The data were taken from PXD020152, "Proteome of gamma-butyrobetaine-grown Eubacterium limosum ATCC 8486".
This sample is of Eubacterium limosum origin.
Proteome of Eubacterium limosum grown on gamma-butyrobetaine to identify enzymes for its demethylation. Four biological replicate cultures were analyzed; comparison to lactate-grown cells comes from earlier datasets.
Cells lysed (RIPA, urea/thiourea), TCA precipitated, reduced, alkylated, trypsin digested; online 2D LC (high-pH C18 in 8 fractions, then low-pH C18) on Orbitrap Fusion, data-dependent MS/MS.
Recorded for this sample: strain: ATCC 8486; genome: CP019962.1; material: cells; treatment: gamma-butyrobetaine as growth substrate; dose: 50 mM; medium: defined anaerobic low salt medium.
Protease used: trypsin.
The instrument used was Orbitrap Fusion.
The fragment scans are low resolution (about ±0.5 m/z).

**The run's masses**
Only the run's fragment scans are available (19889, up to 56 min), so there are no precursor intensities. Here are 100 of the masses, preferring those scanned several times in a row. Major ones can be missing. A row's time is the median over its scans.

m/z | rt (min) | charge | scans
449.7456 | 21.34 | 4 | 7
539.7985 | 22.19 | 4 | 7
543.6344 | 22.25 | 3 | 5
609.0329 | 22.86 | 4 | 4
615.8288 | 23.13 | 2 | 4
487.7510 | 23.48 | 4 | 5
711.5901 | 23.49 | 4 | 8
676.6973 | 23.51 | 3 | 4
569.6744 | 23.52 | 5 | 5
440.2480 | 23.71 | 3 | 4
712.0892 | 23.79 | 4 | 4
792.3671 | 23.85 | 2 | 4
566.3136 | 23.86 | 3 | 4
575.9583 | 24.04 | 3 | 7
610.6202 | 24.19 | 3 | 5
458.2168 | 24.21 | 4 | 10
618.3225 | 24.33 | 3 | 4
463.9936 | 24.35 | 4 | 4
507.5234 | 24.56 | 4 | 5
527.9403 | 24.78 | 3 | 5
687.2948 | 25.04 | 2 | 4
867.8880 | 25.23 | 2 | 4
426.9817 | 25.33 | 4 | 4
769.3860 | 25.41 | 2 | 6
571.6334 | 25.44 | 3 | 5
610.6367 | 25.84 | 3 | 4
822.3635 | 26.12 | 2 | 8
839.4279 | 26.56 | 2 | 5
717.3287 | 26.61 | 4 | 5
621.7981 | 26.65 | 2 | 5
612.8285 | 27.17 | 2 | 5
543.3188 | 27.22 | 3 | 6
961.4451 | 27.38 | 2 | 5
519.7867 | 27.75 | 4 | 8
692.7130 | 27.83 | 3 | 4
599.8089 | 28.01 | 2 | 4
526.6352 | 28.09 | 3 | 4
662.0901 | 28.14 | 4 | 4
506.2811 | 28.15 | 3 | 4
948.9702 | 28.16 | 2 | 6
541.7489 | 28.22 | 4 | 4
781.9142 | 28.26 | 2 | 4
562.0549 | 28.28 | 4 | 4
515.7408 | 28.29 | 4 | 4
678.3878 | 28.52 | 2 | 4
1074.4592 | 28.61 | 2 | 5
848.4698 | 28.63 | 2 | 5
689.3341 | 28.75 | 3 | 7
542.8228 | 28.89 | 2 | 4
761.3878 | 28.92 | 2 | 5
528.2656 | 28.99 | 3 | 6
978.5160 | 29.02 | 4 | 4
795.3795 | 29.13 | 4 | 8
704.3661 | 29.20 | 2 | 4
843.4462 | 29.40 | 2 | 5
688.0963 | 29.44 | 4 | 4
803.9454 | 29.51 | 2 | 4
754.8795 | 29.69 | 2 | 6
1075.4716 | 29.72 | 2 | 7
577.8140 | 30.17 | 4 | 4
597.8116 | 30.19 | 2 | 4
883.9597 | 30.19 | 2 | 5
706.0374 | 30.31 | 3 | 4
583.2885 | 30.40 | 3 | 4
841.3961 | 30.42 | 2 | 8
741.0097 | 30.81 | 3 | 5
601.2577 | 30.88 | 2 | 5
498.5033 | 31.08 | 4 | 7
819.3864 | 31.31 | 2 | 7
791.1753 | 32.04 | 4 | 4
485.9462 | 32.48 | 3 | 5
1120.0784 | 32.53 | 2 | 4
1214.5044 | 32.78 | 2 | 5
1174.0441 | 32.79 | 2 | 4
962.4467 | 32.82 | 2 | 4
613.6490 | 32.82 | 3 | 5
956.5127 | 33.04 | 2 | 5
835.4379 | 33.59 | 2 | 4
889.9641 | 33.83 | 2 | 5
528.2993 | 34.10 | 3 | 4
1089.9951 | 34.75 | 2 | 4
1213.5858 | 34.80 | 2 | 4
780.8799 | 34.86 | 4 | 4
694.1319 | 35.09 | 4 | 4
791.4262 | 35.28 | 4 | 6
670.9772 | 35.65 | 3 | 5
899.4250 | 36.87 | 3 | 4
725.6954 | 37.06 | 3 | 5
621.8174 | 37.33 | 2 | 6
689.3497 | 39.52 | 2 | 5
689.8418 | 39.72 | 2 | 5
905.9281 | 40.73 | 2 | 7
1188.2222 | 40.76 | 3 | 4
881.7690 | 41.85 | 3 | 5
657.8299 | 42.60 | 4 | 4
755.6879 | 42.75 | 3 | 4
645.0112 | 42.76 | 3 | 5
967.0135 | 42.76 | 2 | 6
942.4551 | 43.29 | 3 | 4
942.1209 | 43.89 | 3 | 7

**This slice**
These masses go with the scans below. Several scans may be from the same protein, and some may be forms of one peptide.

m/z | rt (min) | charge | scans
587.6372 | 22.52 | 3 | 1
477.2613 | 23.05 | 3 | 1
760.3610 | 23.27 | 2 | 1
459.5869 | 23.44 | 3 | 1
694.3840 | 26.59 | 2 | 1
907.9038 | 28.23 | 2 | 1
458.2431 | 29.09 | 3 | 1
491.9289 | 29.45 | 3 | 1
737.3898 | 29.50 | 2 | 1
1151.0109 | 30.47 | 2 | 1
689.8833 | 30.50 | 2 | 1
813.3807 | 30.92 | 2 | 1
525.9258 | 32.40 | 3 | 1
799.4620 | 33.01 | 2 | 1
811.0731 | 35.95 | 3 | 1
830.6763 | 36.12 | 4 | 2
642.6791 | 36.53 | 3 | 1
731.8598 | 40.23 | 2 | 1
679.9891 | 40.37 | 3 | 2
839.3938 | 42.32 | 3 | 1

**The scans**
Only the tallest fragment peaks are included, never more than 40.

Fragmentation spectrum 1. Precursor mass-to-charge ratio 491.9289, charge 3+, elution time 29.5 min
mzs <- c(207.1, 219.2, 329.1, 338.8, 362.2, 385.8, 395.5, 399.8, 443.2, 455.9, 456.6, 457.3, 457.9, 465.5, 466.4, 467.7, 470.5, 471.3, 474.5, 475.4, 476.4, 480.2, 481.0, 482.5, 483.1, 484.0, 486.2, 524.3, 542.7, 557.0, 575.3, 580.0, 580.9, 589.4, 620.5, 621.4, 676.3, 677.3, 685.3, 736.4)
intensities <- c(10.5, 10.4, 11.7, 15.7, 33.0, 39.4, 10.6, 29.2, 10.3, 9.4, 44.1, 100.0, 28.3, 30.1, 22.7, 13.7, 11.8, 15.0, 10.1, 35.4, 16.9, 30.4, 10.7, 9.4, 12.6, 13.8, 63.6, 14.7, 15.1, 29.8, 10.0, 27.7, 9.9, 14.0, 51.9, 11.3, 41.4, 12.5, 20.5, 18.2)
Peptide matches:
#1 SFAHEIISNLSQK, probability 0.99
Source protein: Sugar-binding transcriptional regulator (B2M23_00930, A0AAC9W1T3)
Fragment ions: 362.2 is y3 +SQK | 475.4 is y4 +L | 589.4 is y5 +N | 676.3 is y6 +S | 338.8 is y6++ | 395.5 is y7++ +I | 620.5 is y11++ | 685.3 is b6 | 399.8 is b7++ +I | 557.0 is b10++ +SNL | 207.1 is a2 | 443.2 is b4 or b8++ | 486.2 is precursor-H2O+++ | 677.3 is y6 M+1

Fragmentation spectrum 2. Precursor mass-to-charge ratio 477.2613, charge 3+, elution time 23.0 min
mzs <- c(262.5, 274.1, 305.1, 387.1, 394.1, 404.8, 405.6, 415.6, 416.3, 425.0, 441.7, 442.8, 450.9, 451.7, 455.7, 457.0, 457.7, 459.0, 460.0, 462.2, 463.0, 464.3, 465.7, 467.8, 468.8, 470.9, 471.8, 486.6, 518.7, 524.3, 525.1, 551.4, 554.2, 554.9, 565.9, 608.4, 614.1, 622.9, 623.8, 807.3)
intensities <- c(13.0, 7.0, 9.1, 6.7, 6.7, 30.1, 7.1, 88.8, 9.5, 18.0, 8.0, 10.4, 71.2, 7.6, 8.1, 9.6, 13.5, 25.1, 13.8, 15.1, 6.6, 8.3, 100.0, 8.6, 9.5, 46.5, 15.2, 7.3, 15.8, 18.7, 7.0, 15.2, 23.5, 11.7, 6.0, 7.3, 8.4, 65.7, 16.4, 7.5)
Peptide matches:
#1 GQHAIDGAGVHLVR, probability 0.99
Source protein: Quercetin 2,3-dioxygenase (B2M23_18075, A0AAC9QX11)
Fragment ions: 274.1 is y2 +VR | 387.1 is y3 +L | 524.3 is y4 +H | 404.8 is y8++ | 462.2 is y9++ +D | 518.7 is y10++ +I | 554.2 is y11++ +A | 622.9 is y12++ +H | 415.6 is y12+++ | 394.1 is b4 | 807.3 is b9 | 305.1 is b3-H2O | 525.1 is y4 M+1

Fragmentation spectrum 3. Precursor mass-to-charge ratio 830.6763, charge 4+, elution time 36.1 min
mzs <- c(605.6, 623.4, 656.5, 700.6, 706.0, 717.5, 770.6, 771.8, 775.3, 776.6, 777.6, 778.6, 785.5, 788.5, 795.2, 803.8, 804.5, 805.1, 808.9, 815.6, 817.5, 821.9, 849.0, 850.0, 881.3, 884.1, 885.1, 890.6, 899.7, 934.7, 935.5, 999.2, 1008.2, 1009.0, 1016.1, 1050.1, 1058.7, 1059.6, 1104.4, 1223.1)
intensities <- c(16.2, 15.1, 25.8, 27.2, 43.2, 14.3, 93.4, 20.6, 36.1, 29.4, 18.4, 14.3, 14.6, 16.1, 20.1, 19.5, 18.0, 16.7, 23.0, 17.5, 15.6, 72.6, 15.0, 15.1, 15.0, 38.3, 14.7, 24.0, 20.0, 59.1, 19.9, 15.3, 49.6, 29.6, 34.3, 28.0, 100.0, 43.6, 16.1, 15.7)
Peptide matches: not identified

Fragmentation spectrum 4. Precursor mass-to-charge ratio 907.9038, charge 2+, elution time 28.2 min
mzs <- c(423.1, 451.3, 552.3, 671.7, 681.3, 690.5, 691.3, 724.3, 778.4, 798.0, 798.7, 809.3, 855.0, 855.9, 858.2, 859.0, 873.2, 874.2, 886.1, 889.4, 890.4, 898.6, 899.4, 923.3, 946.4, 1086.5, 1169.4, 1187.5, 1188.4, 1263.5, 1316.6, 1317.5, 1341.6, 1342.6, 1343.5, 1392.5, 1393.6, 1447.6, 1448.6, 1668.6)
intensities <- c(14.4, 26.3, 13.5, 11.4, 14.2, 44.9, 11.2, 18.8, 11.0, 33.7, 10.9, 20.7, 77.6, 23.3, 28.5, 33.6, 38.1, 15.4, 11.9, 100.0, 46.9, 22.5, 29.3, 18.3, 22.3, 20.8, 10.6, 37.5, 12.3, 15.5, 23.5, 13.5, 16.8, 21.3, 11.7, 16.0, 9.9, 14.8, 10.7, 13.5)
Peptide matches:
#1 GYFMETYNKEEFEK, probability 0.99
Source protein: dTDP-4-dehydrorhamnose 3,5-epimerase (B2M23_07225, A0AAC9QTB6)
Fragment ions: 423.1 is y3 +FEK | 552.3 is y4 +E | 681.3 is y5 +E | 809.3 is y6 +K | 923.3 is y7 +N | 1086.5 is y8 +Y | 1187.5 is y9 +T | 1316.6 is y10 +E | 1447.6 is y11 +M | 724.3 is y11++ | 798.0 is y12++ +F | 1263.5 is b10 | 1392.5 is b11 +E | 1668.6 is b13 +FE | 1169.4 is y9-H2O | 1188.4 is y9 M+1 | 1317.5 is y10 M+1 | 1393.6 is b11 M+1 | 1448.6 is y11 M+1

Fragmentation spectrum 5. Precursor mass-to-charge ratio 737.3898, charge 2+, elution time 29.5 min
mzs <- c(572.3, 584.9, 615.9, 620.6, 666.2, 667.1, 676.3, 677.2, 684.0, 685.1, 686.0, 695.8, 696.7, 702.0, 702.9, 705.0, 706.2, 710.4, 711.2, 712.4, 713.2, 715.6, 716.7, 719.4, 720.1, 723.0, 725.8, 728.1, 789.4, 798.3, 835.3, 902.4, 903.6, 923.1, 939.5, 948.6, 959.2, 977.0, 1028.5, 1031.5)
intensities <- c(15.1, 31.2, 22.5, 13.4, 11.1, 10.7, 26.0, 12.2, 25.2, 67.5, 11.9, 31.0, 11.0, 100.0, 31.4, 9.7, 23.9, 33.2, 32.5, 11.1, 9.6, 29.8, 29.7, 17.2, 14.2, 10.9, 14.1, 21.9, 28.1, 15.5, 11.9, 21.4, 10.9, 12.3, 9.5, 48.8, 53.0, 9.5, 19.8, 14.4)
Peptide matches:
#1 SFAHEIISNLSQK, probability 0.99
Source protein: Sugar-binding transcriptional regulator (B2M23_00930, A0AAC9W1T3)
Fragment ions: 676.3 is y6 | 789.4 is y7 +I | 902.4 is y8 +I | 1031.5 is y9 +E | 584.9 is y10++ +H | 798.3 is b7 | 677.2 is y6 M+1

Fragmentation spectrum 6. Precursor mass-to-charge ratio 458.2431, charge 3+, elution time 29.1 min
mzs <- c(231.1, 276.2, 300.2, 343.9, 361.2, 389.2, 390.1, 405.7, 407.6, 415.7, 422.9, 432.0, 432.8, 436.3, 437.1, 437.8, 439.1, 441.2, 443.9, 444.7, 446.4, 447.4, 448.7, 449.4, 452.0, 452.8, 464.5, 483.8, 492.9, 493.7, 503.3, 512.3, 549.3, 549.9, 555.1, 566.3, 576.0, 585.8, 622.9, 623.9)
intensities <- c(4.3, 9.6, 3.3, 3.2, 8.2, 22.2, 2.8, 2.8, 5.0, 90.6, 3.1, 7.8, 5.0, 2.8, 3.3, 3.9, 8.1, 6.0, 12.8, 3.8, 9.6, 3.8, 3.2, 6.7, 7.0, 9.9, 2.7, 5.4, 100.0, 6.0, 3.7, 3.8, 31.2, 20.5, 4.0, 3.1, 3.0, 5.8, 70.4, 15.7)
Peptide matches:
#1 GAFIGLQSWHTR, probability 0.99
Source protein: Carbohydrate kinase (B2M23_20665, A0AAC9QXZ4)
Fragment ions: 492.9 is y8++ | 622.9 is y10++ +FI | 415.7 is y10+++ | 389.2 is b4 | 446.4 is b5 +G | 276.2 is y2 or b3 | 549.3 is b10++ or y9++ | 390.1 is b4 M+1 | 447.4 is b5 M+1

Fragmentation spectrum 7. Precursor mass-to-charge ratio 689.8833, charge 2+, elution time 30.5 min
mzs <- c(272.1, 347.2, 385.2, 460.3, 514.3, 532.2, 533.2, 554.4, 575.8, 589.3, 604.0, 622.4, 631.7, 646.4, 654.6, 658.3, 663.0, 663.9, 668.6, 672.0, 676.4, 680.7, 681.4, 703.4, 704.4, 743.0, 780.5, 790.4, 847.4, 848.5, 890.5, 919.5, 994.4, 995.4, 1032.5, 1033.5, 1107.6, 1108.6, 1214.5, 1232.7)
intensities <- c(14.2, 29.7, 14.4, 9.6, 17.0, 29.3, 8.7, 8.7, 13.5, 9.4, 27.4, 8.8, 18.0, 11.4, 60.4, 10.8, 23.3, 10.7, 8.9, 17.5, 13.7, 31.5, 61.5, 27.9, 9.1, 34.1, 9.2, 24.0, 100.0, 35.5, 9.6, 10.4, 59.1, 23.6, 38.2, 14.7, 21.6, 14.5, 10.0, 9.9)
Peptide matches:
#1 TAVLFGSGDAITVK, probability 0.99
Source protein: Quercetin 2,3-dioxygenase (B2M23_18075, A0AAC9QX11)
Fragment ions: 347.2 is y3 +TVK | 460.3 is y4 +I | 646.4 is y6 +DA | 703.4 is y7 +G | 790.4 is y8 +S | 847.4 is y9 +G | 994.4 is y10 +F | 1107.6 is y11 +L | 554.4 is y11++ | 604.0 is y12++ +V | 272.1 is b3 +TAV | 385.2 is b4 +L | 532.2 is b5 +F | 589.3 is b6 +G | 676.4 is b7 +S | 919.5 is b10 +GDA | 1032.5 is b11 +I | 1232.7 is b13 +TV | 658.3 is b7-H2O | 1214.5 is b13-H2O | 514.3 is b5-H2O or y5-NH3 | 680.7 is precursor-H2O++ | 533.2 is b5 M+1 | 704.4 is y7 M+1 | 995.4 is y10 M+1 | 1033.5 is b11 M+1 | 1108.6 is y11 M+1

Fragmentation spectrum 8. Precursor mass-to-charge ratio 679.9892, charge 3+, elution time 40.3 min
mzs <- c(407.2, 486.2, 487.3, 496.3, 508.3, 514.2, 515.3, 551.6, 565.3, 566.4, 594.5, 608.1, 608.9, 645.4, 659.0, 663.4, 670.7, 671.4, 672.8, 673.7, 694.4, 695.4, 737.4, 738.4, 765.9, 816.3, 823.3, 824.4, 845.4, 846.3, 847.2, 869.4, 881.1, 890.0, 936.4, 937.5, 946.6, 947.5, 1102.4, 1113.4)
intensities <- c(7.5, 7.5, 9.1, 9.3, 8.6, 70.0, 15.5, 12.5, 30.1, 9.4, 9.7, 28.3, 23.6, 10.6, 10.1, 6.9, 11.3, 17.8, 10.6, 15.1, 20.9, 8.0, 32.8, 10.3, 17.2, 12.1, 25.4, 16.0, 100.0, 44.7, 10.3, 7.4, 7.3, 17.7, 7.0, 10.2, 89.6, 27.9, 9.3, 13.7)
Peptide matches:
#1 DELMHAFEELEEGTFIK, probability 0.99
Source protein: Quercetin 2,3-dioxygenase (B2M23_18075, A0AAC9QX11)
Fragment ions: 407.2 is y3 +FIK | 508.3 is y4 +T | 565.3 is y5 +G | 694.4 is y6 +E | 823.3 is y7 +E | 936.4 is y8 +L | 671.4 is y11++ +FEE | 487.3 is b8++ | 1102.4 is b9 +E | 551.6 is b9++ | 672.8 is b11++ +LE | 737.4 is b12++ +E | 765.9 is b13++ +G | 890.0 is b15++ +TF | 946.6 is b16++ +I | 881.1 is b15-H2O++ | 937.5 is b16-H2O++ | 816.3 is b14++ or a7 | 566.4 is y5 M+1 | 695.4 is y6 M+1 | 824.4 is y7 M+1

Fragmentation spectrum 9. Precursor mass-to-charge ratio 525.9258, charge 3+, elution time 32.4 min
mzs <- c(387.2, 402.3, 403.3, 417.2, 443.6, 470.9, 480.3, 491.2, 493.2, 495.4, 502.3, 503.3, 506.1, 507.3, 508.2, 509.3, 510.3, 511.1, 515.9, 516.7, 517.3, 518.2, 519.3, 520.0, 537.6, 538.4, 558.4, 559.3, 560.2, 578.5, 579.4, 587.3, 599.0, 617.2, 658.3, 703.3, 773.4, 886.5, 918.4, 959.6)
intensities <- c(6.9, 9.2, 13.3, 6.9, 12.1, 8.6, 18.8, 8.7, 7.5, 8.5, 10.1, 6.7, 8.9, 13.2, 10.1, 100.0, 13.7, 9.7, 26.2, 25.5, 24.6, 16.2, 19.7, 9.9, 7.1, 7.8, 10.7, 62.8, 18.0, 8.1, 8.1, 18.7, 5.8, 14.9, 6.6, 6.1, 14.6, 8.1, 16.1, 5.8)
Peptide matches:
#1 C[+57.0215]TQGAVWDVGVDLR, probability 0.99
Source protein: dTDP-4-dehydrorhamnose 3,5-epimerase (B2M23_07225, A0AAC9QTB6)
Fragment ions: 403.3 is y3 +DLR | 502.3 is y4 +V | 559.3 is y5 +G | 773.4 is y7 +DV | 387.2 is y7++ | 959.6 is y8 +W | 480.3 is y8++ | 617.2 is b6 | 402.3 is b7++ +W | 918.4 is b8 +D | 509.3 is b9++ +V | 587.3 is b11++ +GV | 578.5 is b11-H2O++ | 520.0 is precursor-H2O+++ | 560.2 is y5 M+1

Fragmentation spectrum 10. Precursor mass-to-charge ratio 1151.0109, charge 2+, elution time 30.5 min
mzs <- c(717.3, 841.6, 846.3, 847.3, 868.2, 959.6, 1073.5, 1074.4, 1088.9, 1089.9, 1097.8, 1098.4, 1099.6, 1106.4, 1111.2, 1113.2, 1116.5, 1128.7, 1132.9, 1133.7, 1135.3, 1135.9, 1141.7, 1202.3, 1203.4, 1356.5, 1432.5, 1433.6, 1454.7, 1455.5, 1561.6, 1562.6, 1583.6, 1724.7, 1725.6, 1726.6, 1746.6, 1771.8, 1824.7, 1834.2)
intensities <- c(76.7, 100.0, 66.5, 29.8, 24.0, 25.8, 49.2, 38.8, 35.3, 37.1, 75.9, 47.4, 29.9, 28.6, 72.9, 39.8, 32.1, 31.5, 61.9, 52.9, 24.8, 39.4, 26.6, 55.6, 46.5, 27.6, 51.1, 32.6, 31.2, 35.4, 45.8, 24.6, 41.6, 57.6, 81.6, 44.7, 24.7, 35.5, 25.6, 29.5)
Peptide matches:
#1 GQQYVYETEENLEYSEYR selected as M+1, probability 0.99
Source protein: Uncharacterized protein (PTZ04_00230, A0ABT5UM96)
Fragment ions: 717.3 is y5 | 846.3 is y6 +E | 1073.5 is y8 +NL | 1202.3 is y9 +E | 1432.5 is y11 +TE | 1561.6 is y12 +E | 1724.7 is y13 +Y | 868.2 is b7 | 1098.4 is b9 +TE | 1454.7 is b12 +ENL | 1583.6 is b13 +E | 1746.6 is b14 +Y | 1141.7 is precursor-H2O++ | 847.3 is y6 M+1 | 1074.4 is y8 M+1 | 1099.6 is b9 M+1 | 1203.4 is y9 M+1 | 1433.6 is y11 M+1 | 1455.5 is b12 M+1 | 1562.6 is y12 M+1

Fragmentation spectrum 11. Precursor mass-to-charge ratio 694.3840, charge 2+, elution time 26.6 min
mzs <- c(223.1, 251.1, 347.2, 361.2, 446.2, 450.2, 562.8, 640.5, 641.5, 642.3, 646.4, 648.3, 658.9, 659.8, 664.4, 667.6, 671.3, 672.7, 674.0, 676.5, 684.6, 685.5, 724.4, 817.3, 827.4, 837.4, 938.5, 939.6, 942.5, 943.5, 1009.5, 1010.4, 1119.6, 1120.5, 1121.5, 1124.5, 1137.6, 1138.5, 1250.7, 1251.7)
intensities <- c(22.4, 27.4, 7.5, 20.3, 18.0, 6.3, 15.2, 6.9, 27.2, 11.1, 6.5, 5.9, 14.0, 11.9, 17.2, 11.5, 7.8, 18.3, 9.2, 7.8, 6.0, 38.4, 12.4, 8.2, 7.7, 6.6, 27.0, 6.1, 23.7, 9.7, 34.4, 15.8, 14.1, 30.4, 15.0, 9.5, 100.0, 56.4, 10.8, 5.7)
Peptide matches:
#1 HIQATLYDVTVK, probability 0.99
Source protein: Quercetin 2,3-dioxygenase (B2M23_18075, A0AAC9QX11)
Fragment ions: 347.2 is y3 +TVK | 446.2 is y4 +V | 724.4 is y6 +YD | 837.4 is y7 +L | 938.5 is y8 +T | 1009.5 is y9 +A | 1137.6 is y10 +Q | 1250.7 is y11 +I | 251.1 is b2 +HI | 450.2 is b4 +QA | 664.4 is b6 +TL | 827.4 is b7 +Y | 942.5 is b8 +D | 1119.6 is y10-H2O | 1120.5 is y10-NH3 | 361.2 is b3-H2O | 646.4 is b6-H2O | 1124.5 is b10-H2O | 223.1 is a2 | 685.5 is precursor-H2O++ | 939.6 is y8 M+1 | 943.5 is b8 M+1 | 1010.4 is y9 M+1 | 1121.5 is y10-NH3 M+1 | 1138.5 is y10 M+1 | 1251.7 is y11 M+1

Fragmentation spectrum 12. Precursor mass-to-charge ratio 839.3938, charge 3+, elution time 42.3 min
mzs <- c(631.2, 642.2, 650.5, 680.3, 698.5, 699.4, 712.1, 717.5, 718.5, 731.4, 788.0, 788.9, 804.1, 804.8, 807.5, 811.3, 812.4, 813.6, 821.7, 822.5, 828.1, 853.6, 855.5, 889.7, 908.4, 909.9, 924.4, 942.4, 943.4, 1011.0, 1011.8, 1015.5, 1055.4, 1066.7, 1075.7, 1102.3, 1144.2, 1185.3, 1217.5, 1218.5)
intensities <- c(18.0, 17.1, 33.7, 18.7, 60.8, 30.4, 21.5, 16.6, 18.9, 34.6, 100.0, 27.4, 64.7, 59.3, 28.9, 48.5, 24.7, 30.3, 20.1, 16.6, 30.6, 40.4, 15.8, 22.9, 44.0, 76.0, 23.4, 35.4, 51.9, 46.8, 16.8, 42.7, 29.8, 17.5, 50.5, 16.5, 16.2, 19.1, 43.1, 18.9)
Peptide matches:
#1 VLGNNDVQDFDPFLMLDSFDSK, probability 0.90
Source protein: Quercetin 2,3-dioxygenase (B2M23_18075, A0AAC9QX11)
Fragment ions: 811.3 is y7 | 942.4 is y8 +M | 1055.4 is y9 +L | 650.5 is y11++ +PF | 1102.3 is b10 | 1217.5 is b11 +D | 731.4 is b13++ +PF | 788.0 is b14++ +L | 853.6 is b15++ +M | 909.9 is b16++ +L | 1011.0 is b18++ +DS | 680.3 is y6-H2O | 924.4 is y8-H2O | 1218.5 is b11 M+1

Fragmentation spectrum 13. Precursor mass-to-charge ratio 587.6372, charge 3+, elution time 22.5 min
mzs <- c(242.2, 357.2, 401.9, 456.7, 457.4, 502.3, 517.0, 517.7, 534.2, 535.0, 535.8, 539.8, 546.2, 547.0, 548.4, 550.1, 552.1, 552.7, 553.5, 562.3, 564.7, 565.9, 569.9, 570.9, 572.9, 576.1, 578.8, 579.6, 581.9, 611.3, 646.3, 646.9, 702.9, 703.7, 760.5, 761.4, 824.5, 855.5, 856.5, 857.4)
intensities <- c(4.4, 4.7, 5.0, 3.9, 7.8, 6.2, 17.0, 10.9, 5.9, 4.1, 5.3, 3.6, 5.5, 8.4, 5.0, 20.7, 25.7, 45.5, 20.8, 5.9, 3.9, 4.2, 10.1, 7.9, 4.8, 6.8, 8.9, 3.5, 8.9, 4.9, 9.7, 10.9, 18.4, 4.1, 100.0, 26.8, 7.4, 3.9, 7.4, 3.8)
Peptide matches:
#1 IKDIAESTTHYAANAR, probability 0.99
Source protein: Uncharacterized protein (PTZ04_00230, A0ABT5UM96)
Fragment ions: 502.3 is y5 | 546.2 is y10++ | 646.3 is y12++ +AE | 702.9 is y13++ +I | 760.5 is y14++ +D | 824.5 is y15++ +K | 550.1 is y15+++ | 242.2 is b2 +IK | 357.2 is b3 +D | 581.9 is precursor-H2O+++

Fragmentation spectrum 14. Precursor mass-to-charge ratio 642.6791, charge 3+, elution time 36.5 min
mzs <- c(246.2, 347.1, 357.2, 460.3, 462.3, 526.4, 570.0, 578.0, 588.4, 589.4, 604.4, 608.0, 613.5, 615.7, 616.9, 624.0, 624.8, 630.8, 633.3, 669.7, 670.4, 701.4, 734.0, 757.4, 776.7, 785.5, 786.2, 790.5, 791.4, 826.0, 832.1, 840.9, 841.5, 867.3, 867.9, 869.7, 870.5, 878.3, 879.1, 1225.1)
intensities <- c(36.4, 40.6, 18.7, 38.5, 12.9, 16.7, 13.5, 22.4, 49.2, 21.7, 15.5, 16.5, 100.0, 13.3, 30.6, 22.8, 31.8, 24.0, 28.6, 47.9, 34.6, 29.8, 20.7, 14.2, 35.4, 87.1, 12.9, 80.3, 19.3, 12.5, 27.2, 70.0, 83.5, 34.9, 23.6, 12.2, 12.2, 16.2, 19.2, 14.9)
Peptide matches:
#1 VASVPEDDVELAIQLTAR, probability 0.90
Source protein: Sugar-binding transcriptional regulator (B2M23_00930, A0AAC9W1T3)
Fragment ions: 246.2 is y2 +AR | 347.1 is y3 +T | 460.3 is y4 +L | 588.4 is y5 +Q | 701.4 is y6 +I | 785.5 is y14++ | 878.3 is y16++ +SV | 357.2 is b4 | 578.0 is b11++ | 613.5 is b12++ +A | 669.7 is b13++ +I | 734.0 is b14++ +Q | 790.5 is b15++ +L | 840.9 is b16++ +T | 826.0 is y15-H2O++ | 604.4 is b12-H2O++ | 832.1 is b16-H2O++ | 867.9 is b17-H2O++ or b17-NH3++ | 589.4 is y5 M+1

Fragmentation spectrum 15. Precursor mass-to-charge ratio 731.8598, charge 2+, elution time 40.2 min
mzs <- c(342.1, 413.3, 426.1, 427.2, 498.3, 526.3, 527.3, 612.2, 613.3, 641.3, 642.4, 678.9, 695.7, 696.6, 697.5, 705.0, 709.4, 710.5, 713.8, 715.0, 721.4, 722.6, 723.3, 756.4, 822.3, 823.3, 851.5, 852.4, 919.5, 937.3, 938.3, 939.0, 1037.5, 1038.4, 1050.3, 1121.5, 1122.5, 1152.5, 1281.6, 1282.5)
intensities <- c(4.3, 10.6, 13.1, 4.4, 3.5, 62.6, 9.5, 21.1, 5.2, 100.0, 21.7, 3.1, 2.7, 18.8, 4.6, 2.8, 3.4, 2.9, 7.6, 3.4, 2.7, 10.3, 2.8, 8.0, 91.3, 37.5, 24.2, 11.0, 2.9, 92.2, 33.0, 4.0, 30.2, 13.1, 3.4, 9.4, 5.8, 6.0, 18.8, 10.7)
Peptide matches:
#1 VIEALDPIWDEY, probability 0.99
Source protein: Carbohydrate kinase (B2M23_20665, A0AAC9QXZ4)
Fragment ions: 426.1 is y3 +DEY | 612.2 is y4 +W | 822.3 is y6 +PI | 937.3 is y7 +D | 1050.3 is y8 +L | 1121.5 is y9 +A | 342.1 is b3 +VIE | 413.3 is b4 +A | 526.3 is b5 +L | 641.3 is b6 +D | 851.5 is b8 +PI | 1037.5 is b9 +W | 1152.5 is b10 +D | 1281.6 is b11 +E | 919.5 is y7-H2O | 498.3 is a5 | 722.6 is precursor-H2O++ | 427.2 is y3 M+1 | 527.3 is b5 M+1 | 642.4 is b6 M+1 | 823.3 is y6 M+1 | 852.4 is b8 M+1 | 938.3 is y7 M+1 | 1038.4 is b9 M+1 | 1122.5 is y9 M+1 | 1282.5 is b11 M+1

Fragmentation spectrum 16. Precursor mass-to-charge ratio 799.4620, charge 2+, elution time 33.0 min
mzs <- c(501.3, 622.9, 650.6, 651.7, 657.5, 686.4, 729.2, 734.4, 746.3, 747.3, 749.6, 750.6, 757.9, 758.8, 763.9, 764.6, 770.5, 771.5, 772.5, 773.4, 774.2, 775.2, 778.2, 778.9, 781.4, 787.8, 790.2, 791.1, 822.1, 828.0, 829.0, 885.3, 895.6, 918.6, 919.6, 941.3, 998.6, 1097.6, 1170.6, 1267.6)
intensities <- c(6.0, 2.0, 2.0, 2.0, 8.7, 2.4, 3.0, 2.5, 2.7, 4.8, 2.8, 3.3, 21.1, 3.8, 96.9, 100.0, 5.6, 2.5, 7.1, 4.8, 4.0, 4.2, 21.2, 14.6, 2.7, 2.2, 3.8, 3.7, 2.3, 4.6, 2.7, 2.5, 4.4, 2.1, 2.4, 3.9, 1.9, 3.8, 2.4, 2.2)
Peptide matches:
#1 ILNSGDEVIGVGILAK, probability 0.90
Source protein: Crp/Fnr family transcriptional regulator (B2M23_17950, A0AAC9QX19)
Fragment ions: 501.3 is y5 | 657.5 is y7 +GV | 770.5 is y8 +I | 1170.6 is y12 | 686.4 is y14++ +NS | 729.2 is b7 | 941.3 is b9 +VI | 1097.6 is b11 +GV | 1267.6 is b13 +GI | 771.5 is y8 M+1

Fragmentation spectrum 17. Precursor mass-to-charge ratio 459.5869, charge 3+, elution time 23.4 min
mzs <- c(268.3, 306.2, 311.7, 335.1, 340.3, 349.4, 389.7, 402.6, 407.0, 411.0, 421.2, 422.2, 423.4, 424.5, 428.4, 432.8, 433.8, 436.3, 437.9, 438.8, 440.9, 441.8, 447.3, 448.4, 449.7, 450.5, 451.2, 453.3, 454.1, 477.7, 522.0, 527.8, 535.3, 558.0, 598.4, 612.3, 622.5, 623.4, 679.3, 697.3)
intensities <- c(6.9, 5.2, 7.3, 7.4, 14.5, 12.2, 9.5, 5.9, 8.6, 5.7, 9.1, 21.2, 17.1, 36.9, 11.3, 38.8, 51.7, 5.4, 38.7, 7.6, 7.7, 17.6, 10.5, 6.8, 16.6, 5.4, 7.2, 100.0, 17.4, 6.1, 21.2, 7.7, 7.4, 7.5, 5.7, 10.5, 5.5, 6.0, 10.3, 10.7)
Peptide matches:
#1 LKEVGAVGSIC[+57.0215]SR selected as M+1, probability 0.99
Source protein: Sugar-binding transcriptional regulator (B2M23_00930, A0AAC9W1T3)
Fragment ions: 422.2 is y3 +C[+57.0215]SR | 535.3 is y4 +I | 622.5 is y5 +S | 679.3 is y6 +G | 389.7 is y7++ +V | 598.4 is b6 | 697.3 is b7 +V | 349.4 is b7++ | 421.2 is b9++ +GS | 558.0 is b11++ +IC[+57.0215] | 340.3 is y6++ or b7-H2O++

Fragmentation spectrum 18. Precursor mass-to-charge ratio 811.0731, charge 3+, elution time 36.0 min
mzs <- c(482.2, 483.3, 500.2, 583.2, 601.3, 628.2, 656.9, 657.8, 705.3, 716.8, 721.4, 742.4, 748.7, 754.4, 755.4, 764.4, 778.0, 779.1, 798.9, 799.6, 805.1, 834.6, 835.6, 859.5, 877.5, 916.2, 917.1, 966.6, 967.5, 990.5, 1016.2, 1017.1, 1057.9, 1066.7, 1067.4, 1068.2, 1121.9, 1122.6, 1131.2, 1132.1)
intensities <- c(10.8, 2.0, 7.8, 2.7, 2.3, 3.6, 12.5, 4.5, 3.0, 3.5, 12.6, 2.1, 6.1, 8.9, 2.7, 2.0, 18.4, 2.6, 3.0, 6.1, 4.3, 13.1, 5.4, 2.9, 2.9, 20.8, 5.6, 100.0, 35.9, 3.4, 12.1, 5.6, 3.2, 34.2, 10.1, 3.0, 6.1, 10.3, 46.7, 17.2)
Peptide matches:
#1 GIETVTYLIEGDIEHQDSLGNK, probability 0.99
Source protein: Quercetin 2,3-dioxygenase (B2M23_18075, A0AAC9QX11)
Fragment ions: 628.2 is y11++ | 656.9 is y12++ +G | 721.4 is y13++ +E | 778.0 is y14++ +I | 834.6 is y15++ +L | 916.2 is y16++ +Y | 966.6 is y17++ +T | 1016.2 is y18++ +V | 1066.7 is y19++ +T | 1131.2 is y20++ +E | 754.4 is y20+++ | 601.3 is b6 | 764.4 is b7 +Y | 877.5 is b8 +L | 990.5 is b9 +I | 482.2 is b5-H2O | 583.2 is b6-H2O | 859.5 is b8-H2O | 483.3 is b5-H2O M+1

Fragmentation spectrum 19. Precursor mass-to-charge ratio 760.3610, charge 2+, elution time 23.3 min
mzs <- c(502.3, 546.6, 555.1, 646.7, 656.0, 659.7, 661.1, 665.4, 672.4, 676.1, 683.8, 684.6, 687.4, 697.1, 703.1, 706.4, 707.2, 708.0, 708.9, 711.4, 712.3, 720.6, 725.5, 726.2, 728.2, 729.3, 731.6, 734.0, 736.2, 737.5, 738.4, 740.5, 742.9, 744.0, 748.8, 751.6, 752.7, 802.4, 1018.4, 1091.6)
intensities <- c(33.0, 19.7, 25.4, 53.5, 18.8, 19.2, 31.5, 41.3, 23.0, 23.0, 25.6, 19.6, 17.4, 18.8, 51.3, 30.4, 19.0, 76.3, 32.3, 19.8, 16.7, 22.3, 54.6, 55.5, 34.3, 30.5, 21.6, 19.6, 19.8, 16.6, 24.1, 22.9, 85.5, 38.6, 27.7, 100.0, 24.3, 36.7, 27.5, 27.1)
Relative to scan 13, the neutral mass is about 241.18 Da lighter. Recurring here: that scan's y5, y10++, y12++ and y13++.
Peptide matches:
#1 DIAESTTHYAANAR, probability 0.90
Source protein: Uncharacterized protein (PTZ04_00230, A0ABT5UM96)
Fragment ions: 502.3 is y5 | 665.4 is y6 +Y | 802.4 is y7 +H | 1091.6 is y10 +STT | 546.6 is y10++ | 646.7 is y12++ +AE | 703.1 is y13++ +I | 1018.4 is b9 | 751.6 is precursor-H2O++

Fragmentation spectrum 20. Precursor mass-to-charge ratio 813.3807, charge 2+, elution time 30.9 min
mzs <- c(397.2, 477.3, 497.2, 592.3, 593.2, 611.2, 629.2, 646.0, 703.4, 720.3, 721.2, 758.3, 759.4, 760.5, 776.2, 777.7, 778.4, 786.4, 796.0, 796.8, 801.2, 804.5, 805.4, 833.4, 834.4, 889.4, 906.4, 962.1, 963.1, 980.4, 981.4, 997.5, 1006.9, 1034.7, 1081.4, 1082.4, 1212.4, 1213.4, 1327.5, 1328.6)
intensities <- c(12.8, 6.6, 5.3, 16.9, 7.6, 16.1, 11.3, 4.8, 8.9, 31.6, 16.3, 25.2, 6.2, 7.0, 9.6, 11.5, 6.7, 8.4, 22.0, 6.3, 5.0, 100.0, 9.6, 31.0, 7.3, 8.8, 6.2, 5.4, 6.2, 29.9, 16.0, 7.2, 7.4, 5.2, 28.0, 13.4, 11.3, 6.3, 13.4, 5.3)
Peptide matches:
#1 QGLDMTFIQDNESK, probability 0.99
Source protein: dTDP-4-dehydrorhamnose 3,5-epimerase (B2M23_07225, A0AAC9QTB6)
Fragment ions: 477.3 is y4 | 592.3 is y5 +D | 720.3 is y6 +Q | 833.4 is y7 +I | 980.4 is y8 +F | 1081.4 is y9 +T | 1212.4 is y10 +M | 1327.5 is y11 +D | 646.0 is b6 | 906.4 is b8 +FI | 703.4 is y6-NH3 | 397.2 is b4-NH3 | 629.2 is b6-NH3 | 776.2 is b7-NH3 | 889.4 is b8-NH3 | 804.5 is precursor-H2O++ | 593.2 is y5 M+1 | 721.2 is y6 M+1 | 834.4 is y7 M+1 | 981.4 is y8 M+1 | 1082.4 is y9 M+1 | 1213.4 is y10 M+1 | 1328.6 is y11 M+1

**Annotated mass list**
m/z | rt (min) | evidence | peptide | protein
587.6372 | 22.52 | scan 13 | IKDIAESTTHYAANAR | Uncharacterized protein (A0ABT5UM96)
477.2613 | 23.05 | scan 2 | GQHAIDGAGVHLVR | Quercetin 2,3-dioxygenase (A0AAC9QX11)
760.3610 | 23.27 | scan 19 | DIAESTTHYAANAR | Uncharacterized protein (A0ABT5UM96)
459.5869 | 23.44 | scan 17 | LKEVGAVGSIC[+57.0215]SR selected as M+1 | Sugar-binding transcriptional regulator (A0AAC9W1T3)
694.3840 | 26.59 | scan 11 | HIQATLYDVTVK | Quercetin 2,3-dioxygenase (A0AAC9QX11)
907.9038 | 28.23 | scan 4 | GYFMETYNKEEFEK | dTDP-4-dehydrorhamnose 3,5-epimerase (A0AAC9QTB6)
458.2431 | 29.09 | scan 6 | GAFIGLQSWHTR | Carbohydrate kinase (A0AAC9QXZ4)
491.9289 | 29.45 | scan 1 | SFAHEIISNLSQK | Sugar-binding transcriptional regulator (A0AAC9W1T3)
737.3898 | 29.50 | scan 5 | SFAHEIISNLSQK | Sugar-binding transcriptional regulator (A0AAC9W1T3)
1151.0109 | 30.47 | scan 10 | GQQYVYETEENLEYSEYR selected as M+1 | Uncharacterized protein (A0ABT5UM96)
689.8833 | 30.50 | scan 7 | TAVLFGSGDAITVK | Quercetin 2,3-dioxygenase (A0AAC9QX11)
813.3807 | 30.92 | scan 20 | QGLDMTFIQDNESK | dTDP-4-dehydrorhamnose 3,5-epimerase (A0AAC9QTB6)
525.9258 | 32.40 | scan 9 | C[+57.0215]TQGAVWDVGVDLR | dTDP-4-dehydrorhamnose 3,5-epimerase (A0AAC9QTB6)
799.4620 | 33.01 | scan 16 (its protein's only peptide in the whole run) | ILNSGDEVIGVGILAK | Crp/Fnr family transcriptional regulator (A0AAC9QX19) (rests on one peptide)
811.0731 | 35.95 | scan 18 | GIETVTYLIEGDIEHQDSLGNK | Quercetin 2,3-dioxygenase (A0AAC9QX11)
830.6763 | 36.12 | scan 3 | unknown | -
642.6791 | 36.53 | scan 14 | VASVPEDDVELAIQLTAR | Sugar-binding transcriptional regulator (A0AAC9W1T3)
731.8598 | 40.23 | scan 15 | VIEALDPIWDEY | Carbohydrate kinase (A0AAC9QXZ4)
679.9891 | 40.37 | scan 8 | DELMHAFEELEEGTFIK | Quercetin 2,3-dioxygenase (A0AAC9QX11)
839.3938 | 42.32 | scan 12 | VLGNNDVQDFDPFLMLDSFDSK | Quercetin 2,3-dioxygenase (A0AAC9QX11)

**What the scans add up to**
- Scans 1, 5, 14 and 17: 3 peptides of Sugar-binding transcriptional regulator (B2M23_00930, A0AAC9W1T3). These scans cover residues 78-95, 150-162 and 232-244 of its 320 residues.
- Scans 2, 7, 8, 11, 12 and 18: 6 peptides of Quercetin 2,3-dioxygenase (B2M23_18075, A0AAC9QX11). These scans cover residues 12-47, 63-84, 168-179, 214-227 and 260-276 of its 281 residues.
- Scans 4, 9 and 20: 3 peptides of dTDP-4-dehydrorhamnose 3,5-epimerase (B2M23_07225, A0AAC9QTB6). These scans cover residues 27-54 and 77-90 of its 186 residues.
- Scans 6 and 15: 2 peptides of Carbohydrate kinase (B2M23_20665, A0AAC9QXZ4). These scans cover residues 360-371 and 488-499 of its 499 residues.
- Scans 10, 13 and 19: 3 peptides of Uncharacterized protein (PTZ04_00230, A0ABT5UM96). These scans cover residues 15-32 and 34-49 of its 87 residues.